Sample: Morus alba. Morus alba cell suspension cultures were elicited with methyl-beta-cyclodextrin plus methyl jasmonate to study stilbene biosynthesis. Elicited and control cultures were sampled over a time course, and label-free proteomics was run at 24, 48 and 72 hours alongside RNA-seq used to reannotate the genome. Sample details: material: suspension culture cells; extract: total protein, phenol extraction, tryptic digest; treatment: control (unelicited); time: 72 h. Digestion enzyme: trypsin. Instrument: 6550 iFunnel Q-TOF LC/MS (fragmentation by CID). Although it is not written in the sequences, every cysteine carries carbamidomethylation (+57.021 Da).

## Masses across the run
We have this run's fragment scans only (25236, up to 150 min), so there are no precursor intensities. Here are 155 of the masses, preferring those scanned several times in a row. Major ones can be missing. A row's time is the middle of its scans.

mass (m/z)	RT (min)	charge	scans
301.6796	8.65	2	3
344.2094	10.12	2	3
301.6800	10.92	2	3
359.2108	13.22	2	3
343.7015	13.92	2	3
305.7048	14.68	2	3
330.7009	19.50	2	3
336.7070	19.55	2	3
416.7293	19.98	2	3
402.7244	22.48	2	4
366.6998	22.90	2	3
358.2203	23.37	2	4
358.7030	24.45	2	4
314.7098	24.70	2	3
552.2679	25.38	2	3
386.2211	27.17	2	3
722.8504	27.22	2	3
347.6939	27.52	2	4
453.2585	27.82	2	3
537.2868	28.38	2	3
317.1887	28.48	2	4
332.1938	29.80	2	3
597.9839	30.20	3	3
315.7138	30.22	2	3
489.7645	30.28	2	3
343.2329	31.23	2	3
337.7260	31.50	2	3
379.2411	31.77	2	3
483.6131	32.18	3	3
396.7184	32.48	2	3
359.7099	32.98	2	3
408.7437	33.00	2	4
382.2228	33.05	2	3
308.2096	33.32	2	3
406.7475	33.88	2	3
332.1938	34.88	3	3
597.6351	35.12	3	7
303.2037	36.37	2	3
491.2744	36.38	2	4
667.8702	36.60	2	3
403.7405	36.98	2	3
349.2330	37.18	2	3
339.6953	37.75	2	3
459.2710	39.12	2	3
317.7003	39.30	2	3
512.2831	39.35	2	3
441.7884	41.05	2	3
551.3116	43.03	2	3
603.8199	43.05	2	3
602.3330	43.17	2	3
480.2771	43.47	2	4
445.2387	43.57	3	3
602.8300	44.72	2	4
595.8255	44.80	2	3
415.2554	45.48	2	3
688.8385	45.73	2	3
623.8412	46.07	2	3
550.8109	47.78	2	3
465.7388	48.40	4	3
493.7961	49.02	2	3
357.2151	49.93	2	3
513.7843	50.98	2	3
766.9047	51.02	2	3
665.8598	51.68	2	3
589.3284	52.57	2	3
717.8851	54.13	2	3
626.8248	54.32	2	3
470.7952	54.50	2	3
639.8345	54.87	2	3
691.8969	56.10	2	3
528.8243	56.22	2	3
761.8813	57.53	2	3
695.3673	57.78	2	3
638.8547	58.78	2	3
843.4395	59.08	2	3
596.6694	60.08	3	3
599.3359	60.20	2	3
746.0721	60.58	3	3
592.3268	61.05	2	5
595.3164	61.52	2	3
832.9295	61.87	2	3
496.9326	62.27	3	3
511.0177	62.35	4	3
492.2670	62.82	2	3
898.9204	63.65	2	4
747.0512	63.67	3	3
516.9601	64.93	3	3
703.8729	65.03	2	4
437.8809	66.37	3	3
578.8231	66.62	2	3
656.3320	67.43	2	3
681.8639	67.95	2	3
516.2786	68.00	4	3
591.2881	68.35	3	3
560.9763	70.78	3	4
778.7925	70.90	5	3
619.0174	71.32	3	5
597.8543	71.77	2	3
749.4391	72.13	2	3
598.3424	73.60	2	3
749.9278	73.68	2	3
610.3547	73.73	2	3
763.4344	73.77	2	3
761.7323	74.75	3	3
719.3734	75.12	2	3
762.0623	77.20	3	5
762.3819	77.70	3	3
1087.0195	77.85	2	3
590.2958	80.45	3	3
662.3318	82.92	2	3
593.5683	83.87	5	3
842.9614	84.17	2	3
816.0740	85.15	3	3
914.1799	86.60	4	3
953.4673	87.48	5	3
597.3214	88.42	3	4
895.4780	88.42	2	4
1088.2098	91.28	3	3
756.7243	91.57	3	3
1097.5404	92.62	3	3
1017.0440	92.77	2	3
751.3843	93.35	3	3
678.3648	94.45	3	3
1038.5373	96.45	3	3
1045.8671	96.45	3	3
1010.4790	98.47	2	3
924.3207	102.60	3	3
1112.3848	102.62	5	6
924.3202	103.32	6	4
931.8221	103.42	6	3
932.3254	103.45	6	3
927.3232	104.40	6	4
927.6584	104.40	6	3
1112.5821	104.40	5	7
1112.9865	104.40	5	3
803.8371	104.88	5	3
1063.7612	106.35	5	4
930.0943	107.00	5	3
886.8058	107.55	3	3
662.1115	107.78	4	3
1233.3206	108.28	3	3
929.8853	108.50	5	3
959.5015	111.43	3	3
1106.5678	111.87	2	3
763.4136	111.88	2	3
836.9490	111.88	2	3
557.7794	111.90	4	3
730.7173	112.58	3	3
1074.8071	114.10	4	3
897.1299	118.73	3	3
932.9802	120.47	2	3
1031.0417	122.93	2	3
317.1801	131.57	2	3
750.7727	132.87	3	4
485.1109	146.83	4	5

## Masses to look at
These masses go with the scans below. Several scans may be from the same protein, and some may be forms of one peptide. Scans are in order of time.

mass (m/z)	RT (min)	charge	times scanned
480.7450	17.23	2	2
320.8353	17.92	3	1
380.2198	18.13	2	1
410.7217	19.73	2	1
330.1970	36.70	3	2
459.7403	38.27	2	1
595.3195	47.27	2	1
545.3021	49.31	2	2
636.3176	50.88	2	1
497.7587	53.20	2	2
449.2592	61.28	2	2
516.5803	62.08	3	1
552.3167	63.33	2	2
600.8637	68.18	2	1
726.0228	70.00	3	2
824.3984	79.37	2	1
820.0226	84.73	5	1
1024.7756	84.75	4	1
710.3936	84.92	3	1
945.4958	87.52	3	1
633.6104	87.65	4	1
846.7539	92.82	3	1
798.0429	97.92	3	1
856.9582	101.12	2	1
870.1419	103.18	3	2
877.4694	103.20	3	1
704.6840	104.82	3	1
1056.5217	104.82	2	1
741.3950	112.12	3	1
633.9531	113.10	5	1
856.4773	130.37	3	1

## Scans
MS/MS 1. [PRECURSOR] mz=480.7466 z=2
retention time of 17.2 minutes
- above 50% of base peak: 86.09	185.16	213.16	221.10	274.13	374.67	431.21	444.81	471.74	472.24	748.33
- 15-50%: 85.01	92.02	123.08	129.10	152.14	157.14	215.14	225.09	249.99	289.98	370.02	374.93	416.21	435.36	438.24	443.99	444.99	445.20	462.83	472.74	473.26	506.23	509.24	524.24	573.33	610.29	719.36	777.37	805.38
Leading candidate: VLSHSFDR, leaning
Interpreted peaks: 86.09 imm(L/I), 185.16 a2, 213.16 b2, 374.67 y6++, 431.21 y7++, 471.74 precursor-H2O++, 472.24 precursor-H2O++ isotope, 506.23 y4-H2O, 524.24 y4, 748.33 y6

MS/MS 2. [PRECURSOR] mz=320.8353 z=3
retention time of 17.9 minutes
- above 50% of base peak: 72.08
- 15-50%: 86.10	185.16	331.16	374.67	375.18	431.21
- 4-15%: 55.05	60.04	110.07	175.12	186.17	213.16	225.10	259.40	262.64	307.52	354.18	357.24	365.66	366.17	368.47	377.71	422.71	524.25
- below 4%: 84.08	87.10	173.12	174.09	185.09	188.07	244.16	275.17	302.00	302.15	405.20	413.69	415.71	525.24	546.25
Leading candidate: VLSHSFDR, confident
Interpreted peaks: 60.04 imm(S), 72.08 imm(V), 86.10 imm(L/I), 110.07 imm(H), 175.12 y1, 185.16 a2, 213.16 b2, 225.10 int. SH, 262.64 b5++, 331.16 y5++, 365.66 y6-H2O++, 374.67 y6++, 431.21 y7++, 524.25 y4

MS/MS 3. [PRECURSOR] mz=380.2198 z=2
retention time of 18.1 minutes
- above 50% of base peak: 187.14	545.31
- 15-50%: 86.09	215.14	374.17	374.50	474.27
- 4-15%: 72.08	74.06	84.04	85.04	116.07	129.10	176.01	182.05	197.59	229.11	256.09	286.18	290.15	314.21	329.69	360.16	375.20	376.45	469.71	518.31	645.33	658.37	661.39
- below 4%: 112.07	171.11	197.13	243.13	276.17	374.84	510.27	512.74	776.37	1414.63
Leading candidate: TLAVEAR, fairly confident
Interpreted peaks: 72.08 imm(V), 84.04 imm(E-H2O), 86.09 imm(L/I), 187.14 a2, 197.13 b2-H2O, 215.14 b2, 286.18 b3, 329.69 y6++, 375.20 y3, 474.27 y4, 545.31 y5

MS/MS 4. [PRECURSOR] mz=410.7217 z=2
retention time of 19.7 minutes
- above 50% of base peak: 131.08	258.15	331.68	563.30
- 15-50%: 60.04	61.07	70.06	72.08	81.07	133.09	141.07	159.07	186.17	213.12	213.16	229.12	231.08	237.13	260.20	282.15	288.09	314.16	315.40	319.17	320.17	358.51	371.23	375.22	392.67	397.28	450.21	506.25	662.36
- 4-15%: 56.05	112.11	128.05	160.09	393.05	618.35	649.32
Leading candidate: SAVIMGSR, fairly confident
Interpreted peaks: 60.04 a1, 72.08 imm(V), 141.07 b2-H2O, 159.07 b2, 258.15 b3, 282.15 y5++, 319.17 y3, 331.68 y6++, 371.23 b4, 450.21 y4, 563.30 y5, 662.36 y6

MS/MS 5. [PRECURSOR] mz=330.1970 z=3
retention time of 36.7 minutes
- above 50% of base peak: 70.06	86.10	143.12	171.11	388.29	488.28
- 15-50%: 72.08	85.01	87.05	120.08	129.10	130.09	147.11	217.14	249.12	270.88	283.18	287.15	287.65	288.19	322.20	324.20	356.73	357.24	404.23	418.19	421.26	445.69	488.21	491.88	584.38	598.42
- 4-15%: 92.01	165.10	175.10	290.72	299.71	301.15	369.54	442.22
Leading candidate: FENPILKK, fairly confident
Interpreted peaks: 70.06 imm(P), 86.10 imm(L/I), 120.08 imm(F), 129.10 y1-H2O, 130.09 y1-NH3, 147.11 y1, 249.12 a2, 299.71 y5++, 324.20 precursor-H2O+++, 356.73 y6++, 388.29 y3, 421.26 y7++, 488.21 b4, 598.42 y5

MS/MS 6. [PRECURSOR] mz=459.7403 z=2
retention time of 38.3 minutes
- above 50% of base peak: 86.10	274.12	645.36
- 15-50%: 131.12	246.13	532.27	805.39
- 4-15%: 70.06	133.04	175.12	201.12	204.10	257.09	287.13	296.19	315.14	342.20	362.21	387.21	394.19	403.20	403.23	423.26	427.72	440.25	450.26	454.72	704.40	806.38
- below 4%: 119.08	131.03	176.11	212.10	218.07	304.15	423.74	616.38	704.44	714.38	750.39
Leading candidate: LCLEVER, confident
Interpreted peaks: 86.10 imm(L/I), 175.12 y1, 246.13 a2, 274.12 b2, 287.13 y2-NH3, 387.21 b3, 394.19 y6-H2O++, 403.20 y6++, 403.23 y3, 532.27 y4, 645.36 y5, 805.39 y6

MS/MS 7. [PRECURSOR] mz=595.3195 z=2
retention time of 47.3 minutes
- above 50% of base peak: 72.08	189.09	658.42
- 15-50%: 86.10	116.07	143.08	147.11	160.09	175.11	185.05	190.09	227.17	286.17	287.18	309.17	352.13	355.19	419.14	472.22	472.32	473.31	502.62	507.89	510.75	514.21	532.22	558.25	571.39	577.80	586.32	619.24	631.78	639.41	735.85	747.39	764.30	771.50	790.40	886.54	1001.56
Leading candidate: STDDISVVVVR, fairly confident
Interpreted peaks: 72.08 imm(V), 86.10 imm(L/I), 189.09 b2, 419.14 b4, 472.32 y4, 514.21 b5-H2O, 532.22 b5, 571.39 y5, 586.32 precursor-H2O++, 658.42 y6, 771.50 y7, 886.54 y8, 1001.56 y9

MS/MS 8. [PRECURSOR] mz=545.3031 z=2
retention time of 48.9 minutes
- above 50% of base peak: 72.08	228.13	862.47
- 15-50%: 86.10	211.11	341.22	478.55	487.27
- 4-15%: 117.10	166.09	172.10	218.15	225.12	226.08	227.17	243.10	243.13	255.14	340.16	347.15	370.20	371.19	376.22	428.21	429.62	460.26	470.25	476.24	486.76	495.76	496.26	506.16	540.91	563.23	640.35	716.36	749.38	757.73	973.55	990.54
Leading candidate: VQLEMLGTAK, confident
Interpreted peaks: 72.08 imm(V), 86.10 imm(L/I), 211.11 b2-NH3, 218.15 y2, 228.13 b2, 341.22 b3, 376.22 y4, 470.25 b4, 486.76 y9-H2O++, 495.76 y9++, 496.26 y9++ isotope, 749.38 y7, 862.47 y8, 990.54 y9

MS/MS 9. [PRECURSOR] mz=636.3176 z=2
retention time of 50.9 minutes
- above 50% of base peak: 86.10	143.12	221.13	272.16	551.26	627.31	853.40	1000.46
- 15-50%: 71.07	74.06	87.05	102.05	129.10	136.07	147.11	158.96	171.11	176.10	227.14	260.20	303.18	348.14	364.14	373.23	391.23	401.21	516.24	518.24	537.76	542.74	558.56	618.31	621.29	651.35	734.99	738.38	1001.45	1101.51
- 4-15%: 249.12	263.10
Leading candidate: GLTFDSGGYNIK, confident
Interpreted peaks: 74.06 imm(T), 86.10 imm(L/I), 129.10 y1-H2O, 136.07 imm(Y), 143.12 a2, 147.11 y1, 171.11 b2, 260.20 y2, 263.10 int. FD, 272.16 b3, 401.21 b4-H2O, 516.24 b5-H2O, 542.74 y10-NH3++, 551.26 y10++, 621.29 b6, 627.31 precursor-H2O++, 651.35 y6, 738.38 y7, 853.40 y8, 1000.46 y9, 1101.51 y10

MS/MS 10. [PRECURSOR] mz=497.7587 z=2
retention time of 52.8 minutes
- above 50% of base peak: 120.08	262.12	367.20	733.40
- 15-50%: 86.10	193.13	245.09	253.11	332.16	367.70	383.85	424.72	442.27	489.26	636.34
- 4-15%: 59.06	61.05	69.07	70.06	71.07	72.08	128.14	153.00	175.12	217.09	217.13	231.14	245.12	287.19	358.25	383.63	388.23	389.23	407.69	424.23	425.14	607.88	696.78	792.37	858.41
Leading candidate: FNPFTGVGR, confident
Interpreted peaks: 70.06 imm(P), 72.08 imm(V), 120.08 imm(F), 175.12 y1, 245.09 b2-NH3, 262.12 b2, 367.20 y7++, 388.23 y4, 424.23 y8++, 636.34 y6, 733.40 y7

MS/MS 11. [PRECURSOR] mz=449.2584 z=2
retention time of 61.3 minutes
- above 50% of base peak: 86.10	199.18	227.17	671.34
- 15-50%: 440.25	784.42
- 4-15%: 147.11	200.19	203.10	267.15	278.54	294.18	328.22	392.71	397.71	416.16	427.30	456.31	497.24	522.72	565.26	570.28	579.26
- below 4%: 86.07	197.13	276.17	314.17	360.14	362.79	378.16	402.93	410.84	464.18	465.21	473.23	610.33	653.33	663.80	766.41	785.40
Leading candidate: ILTEFFK, fairly confident
Interpreted peaks: 86.10 imm(L/I), 147.11 y1, 199.18 a2, 227.17 b2, 294.18 y2, 328.22 b3, 392.71 y6++, 440.25 precursor-H2O++, 570.28 y4, 653.33 y5-H2O, 671.34 y5, 766.41 y6-H2O, 784.42 y6

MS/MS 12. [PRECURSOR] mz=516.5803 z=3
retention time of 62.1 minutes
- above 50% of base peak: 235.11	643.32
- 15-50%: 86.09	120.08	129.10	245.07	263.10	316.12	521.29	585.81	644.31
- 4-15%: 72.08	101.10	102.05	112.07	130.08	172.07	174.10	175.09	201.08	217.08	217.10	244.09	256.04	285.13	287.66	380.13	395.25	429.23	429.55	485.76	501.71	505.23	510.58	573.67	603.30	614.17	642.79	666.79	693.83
Leading candidate: DFDEALFHHFAAK, fairly confident
Interpreted peaks: 86.09 imm(L/I), 120.08 imm(F), 235.11 a2, 245.07 int. DE, 263.10 b2, 285.13 int. FH, 316.12 int. DEA, 429.23 y7++, 485.76 y8++, 510.58 precursor-H2O+++, 521.29 y9++, 585.81 y10++, 643.32 y11++

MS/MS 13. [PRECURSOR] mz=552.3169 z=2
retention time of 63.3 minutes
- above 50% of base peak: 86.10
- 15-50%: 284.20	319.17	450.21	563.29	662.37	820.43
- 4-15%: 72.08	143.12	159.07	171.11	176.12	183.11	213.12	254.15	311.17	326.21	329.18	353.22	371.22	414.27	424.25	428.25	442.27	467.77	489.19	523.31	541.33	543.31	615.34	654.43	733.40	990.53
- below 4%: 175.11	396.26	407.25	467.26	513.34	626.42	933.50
Against scan 4, the neutral mass is about 283.19 Da heavier. Recurring here: that scan's y3, y4, y5 and y6. Moved by the same mass: scan 4's b2 to 442.27 (b5 here), b3 to 541.33 (b6 here), b4 to 654.43 (b7 here).
Leading candidate: LGLSAVIMGSR, confident
Interpreted peaks: 72.08 imm(V), 86.10 imm(L/I), 143.12 a2, 171.11 b2, 175.11 y1, 284.20 b3, 319.17 y3, 353.22 b4-H2O, 371.22 b4, 414.27 a5, 424.25 b5-H2O, 442.27 b5, 450.21 y4, 467.26 y9++, 513.34 a6, 541.33 b6, 543.31 precursor-H2O++, 563.29 y5, 626.42 a7, 654.43 b7, 662.37 y6, 733.40 y7, 820.43 y8, 933.50 y9, 990.53 y10

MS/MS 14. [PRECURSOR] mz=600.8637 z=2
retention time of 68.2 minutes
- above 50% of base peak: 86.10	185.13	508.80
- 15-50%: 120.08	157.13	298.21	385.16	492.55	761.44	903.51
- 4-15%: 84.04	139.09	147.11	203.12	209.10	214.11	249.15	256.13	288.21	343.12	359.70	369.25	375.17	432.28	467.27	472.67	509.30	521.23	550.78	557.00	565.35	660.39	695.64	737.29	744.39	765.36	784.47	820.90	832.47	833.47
Leading candidate: ALIAATDLLTAK, confident
Interpreted peaks: 86.10 imm(L/I), 147.11 y1, 157.13 a2, 185.13 b2, 298.21 b3, 369.25 b4, 432.28 y4, 508.80 y10++, 565.35 y11++, 660.39 y6, 761.44 y7, 832.47 y8, 833.47 y8 isotope, 903.51 y9

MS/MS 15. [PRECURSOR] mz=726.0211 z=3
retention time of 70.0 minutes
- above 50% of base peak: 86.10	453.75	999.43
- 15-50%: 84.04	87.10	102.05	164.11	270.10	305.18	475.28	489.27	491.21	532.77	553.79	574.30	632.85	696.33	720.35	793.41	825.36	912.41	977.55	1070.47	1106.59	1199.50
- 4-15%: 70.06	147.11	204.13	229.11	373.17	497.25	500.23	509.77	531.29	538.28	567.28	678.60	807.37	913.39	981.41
Leading candidate: LDSHLGGLLAEASSEEDFTGK, confident
Interpreted peaks: 84.04 imm(E-H2O), 86.10 imm(L/I), 147.11 y1, 204.13 y2, 229.11 b2, 305.18 y3, 453.75 b9++, 489.27 b10++, 491.21 y9-H2O++, 553.79 b11++, 567.28 y5, 696.33 y6, 720.35 precursor-NH3+++, 793.41 b8, 807.37 y7-H2O, 825.36 y7, 912.41 y8, 977.55 b10, 981.41 y9-H2O, 999.43 y9, 1070.47 y10, 1106.59 b11, 1199.50 y11

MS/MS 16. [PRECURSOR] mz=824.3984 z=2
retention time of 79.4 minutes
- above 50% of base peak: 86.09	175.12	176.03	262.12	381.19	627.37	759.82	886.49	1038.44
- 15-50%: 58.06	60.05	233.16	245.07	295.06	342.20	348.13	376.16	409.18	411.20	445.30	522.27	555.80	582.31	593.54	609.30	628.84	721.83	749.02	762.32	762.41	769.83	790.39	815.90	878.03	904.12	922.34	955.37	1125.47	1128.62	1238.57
Leading candidate: DEFEQICVPILER, fairly confident
Interpreted peaks: 86.09 imm(L/I), 175.12 y1, 245.07 b2, 555.80 y9-NH3++, 627.37 y5, 628.84 y10++, 762.32 b6, 815.90 precursor-NH3++, 886.49 y7, 922.34 b7

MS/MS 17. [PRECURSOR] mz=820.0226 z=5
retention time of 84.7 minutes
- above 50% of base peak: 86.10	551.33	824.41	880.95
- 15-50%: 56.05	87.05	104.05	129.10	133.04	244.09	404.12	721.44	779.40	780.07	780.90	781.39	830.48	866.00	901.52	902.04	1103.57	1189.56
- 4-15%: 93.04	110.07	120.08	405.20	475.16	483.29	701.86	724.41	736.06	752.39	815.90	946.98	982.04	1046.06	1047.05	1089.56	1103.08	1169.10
Leading candidate: AIGQIKPAGVEVHFIVAACENMISGTGMRPGDIVTASNGK, fairly confident
Interpreted peaks: 86.10 imm(L/I), 87.05 imm(N), 104.05 imm(M), 110.07 imm(H), 120.08 imm(F), 129.10 y1-H2O, 133.04 imm(C(cam)), 405.20 y4, 475.16 int. ACEN, 483.29 b5, 701.86 y14++, 724.41 b14++, 752.39 y15++, 779.40 b22+++, 780.90 y16++, 815.90 y17-NH3++, 824.41 y17++, 830.48 b16++, 866.00 b17++, 880.95 y18++, 901.52 b18++, 1046.06 b20++, 1103.08 b21++

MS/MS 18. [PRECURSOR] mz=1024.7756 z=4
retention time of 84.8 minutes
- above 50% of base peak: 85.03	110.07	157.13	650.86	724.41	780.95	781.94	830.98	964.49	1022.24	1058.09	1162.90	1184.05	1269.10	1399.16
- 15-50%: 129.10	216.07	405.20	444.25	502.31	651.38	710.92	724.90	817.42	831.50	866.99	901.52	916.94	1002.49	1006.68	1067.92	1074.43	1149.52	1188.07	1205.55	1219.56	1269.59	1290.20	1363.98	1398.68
Leading candidate: AIGQIKPAGVEVHFIVAACENMISGTGMRPGDIVTASNGK, tentative
Interpreted peaks: 110.07 imm(H), 129.10 y1-H2O, 724.41 b14++, 780.95 b15++, 901.52 b18++, 964.49 y37++++, 1398.68 y27++

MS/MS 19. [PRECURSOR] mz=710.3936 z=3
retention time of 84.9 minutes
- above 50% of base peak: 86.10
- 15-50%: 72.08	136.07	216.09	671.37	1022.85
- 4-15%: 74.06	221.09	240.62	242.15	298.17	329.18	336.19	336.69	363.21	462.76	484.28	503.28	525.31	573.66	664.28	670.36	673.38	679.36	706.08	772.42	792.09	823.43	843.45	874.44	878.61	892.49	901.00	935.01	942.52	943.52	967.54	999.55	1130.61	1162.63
Leading candidate: TNIPVTELVYGGLTPADLQK, fairly confident
Interpreted peaks: 72.08 imm(V), 86.10 imm(L/I), 136.07 imm(Y), 216.09 b2, 242.15 int. LQ, 298.17 int. PVT, 329.18 b3, 336.19 y6++, 462.76 y9-H2O++, 503.28 y4, 525.31 b5, 671.37 y6, 679.36 y13-NH3++, 772.42 y7, 843.45 y16-H2O++, 892.49 y17-NH3++, 901.00 y17++, 942.52 y9, 943.52 y9 isotope, 967.54 b9, 999.55 y10, 1130.61 b10, 1162.63 y11

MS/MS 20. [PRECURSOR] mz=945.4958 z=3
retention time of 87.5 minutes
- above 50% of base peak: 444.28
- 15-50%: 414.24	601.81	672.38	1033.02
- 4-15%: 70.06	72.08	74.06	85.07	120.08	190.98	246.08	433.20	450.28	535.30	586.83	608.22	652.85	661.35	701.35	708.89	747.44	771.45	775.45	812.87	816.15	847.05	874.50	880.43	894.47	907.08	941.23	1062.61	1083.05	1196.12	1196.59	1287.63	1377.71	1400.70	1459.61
Leading candidate: LNLHGIVSVESATLLEEEEVEVPVTK, fairly confident
Interpreted peaks: 70.06 imm(P), 72.08 imm(V), 444.28 y4, 535.30 b5, 652.85 b13-NH3++, 661.35 b13++, 672.38 y6, 708.89 b14-H2O++, 747.44 b7, 771.45 y7, 894.47 b17-H2O++, 1062.61 b10, 1196.12 b22++, 1287.63 y11, 1400.70 y12

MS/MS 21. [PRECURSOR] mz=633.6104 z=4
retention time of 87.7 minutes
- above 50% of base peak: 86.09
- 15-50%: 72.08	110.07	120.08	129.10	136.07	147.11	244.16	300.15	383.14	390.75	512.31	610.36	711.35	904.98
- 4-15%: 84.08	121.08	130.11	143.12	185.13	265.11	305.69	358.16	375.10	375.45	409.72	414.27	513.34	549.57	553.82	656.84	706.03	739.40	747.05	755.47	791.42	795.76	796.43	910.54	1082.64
Leading candidate: none found

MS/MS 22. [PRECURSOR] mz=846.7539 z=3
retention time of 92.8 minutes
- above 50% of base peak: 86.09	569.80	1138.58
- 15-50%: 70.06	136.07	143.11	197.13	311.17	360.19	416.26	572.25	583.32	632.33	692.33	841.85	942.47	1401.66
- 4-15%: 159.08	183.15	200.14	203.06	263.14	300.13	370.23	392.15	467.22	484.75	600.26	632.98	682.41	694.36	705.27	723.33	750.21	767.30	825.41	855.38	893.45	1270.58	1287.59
Leading candidate: NLNAAVVDCCIGIPVYFTDLQR, fairly confident
Interpreted peaks: 70.06 imm(P), 86.09 imm(L/I), 136.07 imm(Y), 197.13 int. PV, 200.14 a2, 263.14 int. VY, 360.19 int. PVY, 416.26 y3, 467.22 b5-NH3, 569.80 y9++, 583.32 b6, 632.33 y5, 723.33 int. PVYFTD, 942.47 y7, 1138.58 y9, 1270.58 b12-NH3, 1287.59 b12

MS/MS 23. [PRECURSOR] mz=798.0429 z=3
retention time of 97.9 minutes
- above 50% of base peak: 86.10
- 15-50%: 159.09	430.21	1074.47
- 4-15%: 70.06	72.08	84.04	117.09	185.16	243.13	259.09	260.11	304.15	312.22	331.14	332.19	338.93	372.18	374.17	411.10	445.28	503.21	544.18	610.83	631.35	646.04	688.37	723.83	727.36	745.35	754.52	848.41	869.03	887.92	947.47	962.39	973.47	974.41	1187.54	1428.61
Leading candidate: MGAAVGQDCALLEEVCGWINAK, confident
Interpreted peaks: 72.08 imm(V), 84.04 imm(E-H2O), 86.10 imm(L/I), 159.09 imm(W), 243.13 int. LE, 259.09 int. EE, 260.11 b3, 331.14 b4, 332.19 y3, 372.18 int. LEE, 430.21 b5, 445.28 y4, 503.21 int. VCGW, 631.35 y5, 688.37 y6, 848.41 y7, 947.47 y8, 1074.47 b11, 1187.54 b12, 1428.61 b14-NH3

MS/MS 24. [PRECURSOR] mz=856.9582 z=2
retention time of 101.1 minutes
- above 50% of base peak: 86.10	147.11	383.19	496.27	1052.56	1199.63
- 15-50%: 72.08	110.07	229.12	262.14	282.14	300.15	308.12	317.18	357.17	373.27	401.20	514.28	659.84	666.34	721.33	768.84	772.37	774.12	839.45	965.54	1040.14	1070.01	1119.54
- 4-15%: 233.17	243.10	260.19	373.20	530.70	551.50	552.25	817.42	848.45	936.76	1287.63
Leading candidate: ISAQ[+0.9840]LFSSDGYGILIK, leaning
Interpreted peaks: 86.10 imm(L/I), 147.11 y1, 260.19 y2, 373.27 y3, 383.19 b4-H2O, 401.20 b4, 496.27 b5-H2O, 514.28 b5, 817.42 b8-H2O, 848.45 precursor-NH3++, 965.54 y9, 1052.56 y10, 1199.63 y11

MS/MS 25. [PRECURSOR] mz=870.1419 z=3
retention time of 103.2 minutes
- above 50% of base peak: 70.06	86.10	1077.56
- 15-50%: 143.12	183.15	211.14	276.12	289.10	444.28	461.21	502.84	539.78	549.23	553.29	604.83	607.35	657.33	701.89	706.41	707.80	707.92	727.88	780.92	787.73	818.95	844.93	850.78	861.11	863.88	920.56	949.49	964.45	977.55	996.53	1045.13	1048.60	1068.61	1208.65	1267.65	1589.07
Leading candidate: IPDNLPLDAGAPLLCAGITVYSPLK, fairly confident
Interpreted peaks: 70.06 imm(P), 86.10 imm(L/I), 183.15 a2, 211.14 b2, 444.28 y4, 553.29 b5, 604.83 y11++, 607.35 y5, 706.41 y6, 920.56 y8, 949.49 b9, 977.55 y9, 1048.60 y10, 1077.56 b11, 1208.65 y11

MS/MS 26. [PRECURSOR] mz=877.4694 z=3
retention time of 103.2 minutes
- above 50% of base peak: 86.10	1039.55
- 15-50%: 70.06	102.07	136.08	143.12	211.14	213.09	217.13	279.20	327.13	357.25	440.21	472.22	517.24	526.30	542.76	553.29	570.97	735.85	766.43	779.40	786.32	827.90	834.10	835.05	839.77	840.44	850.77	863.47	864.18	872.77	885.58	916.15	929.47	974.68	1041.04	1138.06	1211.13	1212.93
Leading candidate: not identified

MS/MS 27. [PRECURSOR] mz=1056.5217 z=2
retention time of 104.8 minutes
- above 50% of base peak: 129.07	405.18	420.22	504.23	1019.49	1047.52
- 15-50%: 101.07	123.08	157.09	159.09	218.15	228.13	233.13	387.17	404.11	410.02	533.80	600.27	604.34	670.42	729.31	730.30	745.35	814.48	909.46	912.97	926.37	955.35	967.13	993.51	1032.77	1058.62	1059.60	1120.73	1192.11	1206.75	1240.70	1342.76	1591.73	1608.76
Leading candidate: EFQVNECFPFPIALSWK, fairly confident
Interpreted peaks: 101.07 imm(Q), 159.09 imm(W), 228.13 int. QV, 387.17 b3-H2O, 405.18 b3, 420.22 y3, 600.27 b5-H2O, 604.34 y5, 729.31 b6-H2O, 730.30 b6-NH3, 814.48 y7, 909.46 y15-H2O++, 1047.52 precursor-H2O++, 1058.62 y9, 1591.73 y13-NH3, 1608.76 y13

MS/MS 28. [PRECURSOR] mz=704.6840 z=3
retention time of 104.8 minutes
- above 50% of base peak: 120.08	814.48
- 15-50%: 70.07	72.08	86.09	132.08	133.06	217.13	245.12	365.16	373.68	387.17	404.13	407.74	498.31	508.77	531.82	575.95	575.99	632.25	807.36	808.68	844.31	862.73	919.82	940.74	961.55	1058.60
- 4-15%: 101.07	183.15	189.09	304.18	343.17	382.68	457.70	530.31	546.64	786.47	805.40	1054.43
Leading candidate: EFQVNECFPFPIALSWK, tentative
Interpreted peaks: 70.07 imm(P), 72.08 imm(V), 86.09 imm(L/I), 101.07 imm(Q), 120.08 imm(F), 387.17 b3-H2O, 407.74 y7++, 814.48 y7, 961.55 y8, 1054.43 b8, 1058.60 y9

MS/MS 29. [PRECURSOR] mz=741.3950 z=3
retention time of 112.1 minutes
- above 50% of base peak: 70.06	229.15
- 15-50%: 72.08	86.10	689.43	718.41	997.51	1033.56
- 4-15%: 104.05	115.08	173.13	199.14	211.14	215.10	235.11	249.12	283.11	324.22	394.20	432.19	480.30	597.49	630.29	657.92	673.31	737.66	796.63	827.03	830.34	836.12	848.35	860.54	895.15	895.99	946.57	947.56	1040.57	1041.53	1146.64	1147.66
Leading candidate: AAMGTMDGIIDTVSAVHPLLPL, tentative
Interpreted peaks: 70.06 imm(P), 72.08 imm(V), 86.10 imm(L/I), 104.05 imm(M), 211.14 y2-H2O, 229.15 y2, 324.22 y3-H2O, 432.19 b5, 689.43 y6, 830.34 b9-H2O, 848.35 b9, 895.99 y17++, 946.57 y9, 997.51 b20++

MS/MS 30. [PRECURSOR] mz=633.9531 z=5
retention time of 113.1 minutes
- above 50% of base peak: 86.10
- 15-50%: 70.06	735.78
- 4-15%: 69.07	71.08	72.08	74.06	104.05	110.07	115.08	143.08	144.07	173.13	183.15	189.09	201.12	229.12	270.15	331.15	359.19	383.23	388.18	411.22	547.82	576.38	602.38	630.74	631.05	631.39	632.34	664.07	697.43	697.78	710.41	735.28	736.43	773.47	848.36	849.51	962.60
Leading candidate: AAMGTMDGIIDTVSAVHPLLPLIGLLKPHGK, fairly confident
Interpreted peaks: 70.06 imm(P), 72.08 imm(V), 74.06 y1++, 86.10 imm(L/I), 104.05 imm(M), 110.07 imm(H), 115.08 a2, 143.08 b2, 173.13 int. TV-CO, 201.12 int. TV, 229.12 int. ID, 331.15 b4, 630.74 y18+++, 697.43 y20+++, 735.28 b8, 735.78 y21+++, 773.47 y22+++, 848.36 b9, 849.51 y8, 962.60 y9

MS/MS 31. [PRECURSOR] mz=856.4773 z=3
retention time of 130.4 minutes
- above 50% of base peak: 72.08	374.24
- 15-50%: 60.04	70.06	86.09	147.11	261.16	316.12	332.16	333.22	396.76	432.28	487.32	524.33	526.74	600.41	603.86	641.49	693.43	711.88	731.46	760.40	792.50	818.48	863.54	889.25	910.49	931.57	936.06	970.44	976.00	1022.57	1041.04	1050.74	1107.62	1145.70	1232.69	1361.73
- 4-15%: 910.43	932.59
Leading candidate: NRPLLVVAEDVESDVLSMLILNK, confident
Interpreted peaks: 60.04 imm(S), 70.06 imm(P), 72.08 imm(V), 86.09 imm(L/I), 147.11 y1, 261.16 y2, 374.24 y3, 396.76 b7++, 432.28 b8++, 487.32 y4, 600.41 y5, 693.43 b6, 711.88 b13++, 731.46 y6, 760.40 b14-H2O++, 792.50 b7, 818.48 y7, 863.54 b8, 910.49 b17-NH3++, 931.57 y8, 976.00 b18-NH3++, 1041.04 b19++, 1107.62 b10, 1232.69 y11, 1361.73 y12

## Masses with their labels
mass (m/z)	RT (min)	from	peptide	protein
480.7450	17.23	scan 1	VLSHSFDR (uncertain)	Heat shock 70 kDa protein 15 (W9R6E1), if the peptide is right
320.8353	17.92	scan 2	VLSHSFDR	Heat shock 70 kDa protein 15 (W9R6E1)
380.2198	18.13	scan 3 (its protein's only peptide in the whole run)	TLAVEAR	Beta-galactosidase (W9SXA5) (rests on one peptide)
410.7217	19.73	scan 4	SAVIMGSR	UspA domain-containing protein (W9SF43)
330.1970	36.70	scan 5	FENPILKK	Leucine aminopeptidase 3 (W9RX96)
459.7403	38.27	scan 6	LCLEVER	UspA domain-containing protein (W9SF43)
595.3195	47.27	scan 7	STDDISVVVVR	protein-serine/threonine phosphatase (W9SHZ4)
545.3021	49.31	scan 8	VQLEMLGTAK	Chaperonin CPN60-like 2 (W9SI39)
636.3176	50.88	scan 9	GLTFDSGGYNIK	Leucine aminopeptidase 3 (W9RX96)
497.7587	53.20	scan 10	FNPFTGVGR	Ubiquitin fusion degradation protein 1-like protein (W9QMV4)
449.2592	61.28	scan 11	ILTEFFK	Heat shock 70 kDa protein 15 (W9R6E1)
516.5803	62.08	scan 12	DFDEALFHHFAAK	Heat shock 70 kDa protein 15 (W9R6E1)
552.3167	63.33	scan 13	LGLSAVIMGSR	UspA domain-containing protein (W9SF43)
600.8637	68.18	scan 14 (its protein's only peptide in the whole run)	ALIAATDLLTAK	Factor of DNA methylation 1 (W9RFM6) (rests on one peptide)
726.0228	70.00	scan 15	LDSHLGGLLAEASSEEDFTGK	Leucine aminopeptidase 3 (W9RX96)
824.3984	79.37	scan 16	DEFEQICVPILER	Heat shock 70 kDa protein 15 (W9R6E1)
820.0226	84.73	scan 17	AIGQIKPAGVEVHFIVAACENMISGTGMRPGDIVTASNGK	Leucine aminopeptidase 3 (W9RX96)
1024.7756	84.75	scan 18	AIGQIKPAGVEVHFIVAACENMISGTGMRPGDIVTASNGK (uncertain)	Leucine aminopeptidase 3 (W9RX96), if the peptide is right
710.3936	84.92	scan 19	TNIPVTELVYGGLTPADLQK	Heat shock 70 kDa protein 15 (W9R6E1)
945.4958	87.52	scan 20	LNLHGIVSVESATLLEEEEVEVPVTK	Heat shock 70 kDa protein 15 (W9R6E1)
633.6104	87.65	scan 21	unassigned	-
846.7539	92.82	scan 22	NLNAAVVDCCIGIPVYFTDLQR	Heat shock 70 kDa protein 15 (W9R6E1)
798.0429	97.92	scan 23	MGAAVGQDCALLEEVCGWINAK	dihydropyrimidine dehydrogenase (NADP(+)) (W9RAZ6)
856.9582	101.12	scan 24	ISAQ[+0.9840]LFSSDGYGILIK (uncertain)	PLAT domain-containing protein (W9RJ27), if the peptide is right
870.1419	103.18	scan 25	IPDNLPLDAGAPLLCAGITVYSPLK	mannitol dehydrogenase (W9R066)
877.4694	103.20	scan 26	unassigned	-
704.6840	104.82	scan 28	EFQVNECFPFPIALSWK (uncertain)	Heat shock 70 kDa protein 15 (W9R6E1), if the peptide is right
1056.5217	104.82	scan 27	EFQVNECFPFPIALSWK	Heat shock 70 kDa protein 15 (W9R6E1)
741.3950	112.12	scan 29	AAMGTMDGIIDTVSAVHPLLPL (uncertain)	mannitol dehydrogenase (W9R066), if the peptide is right
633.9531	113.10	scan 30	AAMGTMDGIIDTVSAVHPLLPLIGLLKPHGK	mannitol dehydrogenase (W9R066)
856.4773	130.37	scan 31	NRPLLVVAEDVESDVLSMLILNK	Chaperonin CPN60-like 2 (W9SI39)

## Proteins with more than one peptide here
- Scans 2, 11, 12, 16, 19, 20, 22 and 27: 8 peptides of Heat shock 70 kDa protein 15 (L484_026175, W9R6E1, Morus notabilis). These scans cover residues 132-153, 220-227, 233-245, 301-313, 350-356, 388-404, 486-511 and 583-602 of its 860 residues. Scans 1 and 28 may belong here too.
- Scans 4, 6 and 13: 3 peptides of UspA domain-containing protein (L484_000044, W9SF43, Morus notabilis). These scans cover residues 172-189 of its 285 residues.
- Scans 5, 9, 15 and 17: 4 peptides of Leucine aminopeptidase 3 (L484_002874, W9RX96, Morus notabilis). These scans cover residues 110-138, 349-360 and 386-425 of its 579 residues. Scan 18 may belong here too.
- Scans 8 and 31: 2 peptides of Chaperonin CPN60-like 2 (L484_005105, W9SI39, Morus notabilis). These scans cover residues 229-251 and 297-306 of its 528 residues.
- Scans 25 and 30: 2 peptides of mannitol dehydrogenase (L484_002334, W9R066, Morus notabilis). These scans cover residues 152-176 and 243-273 of its 364 residues. Scan 29 may belong here too.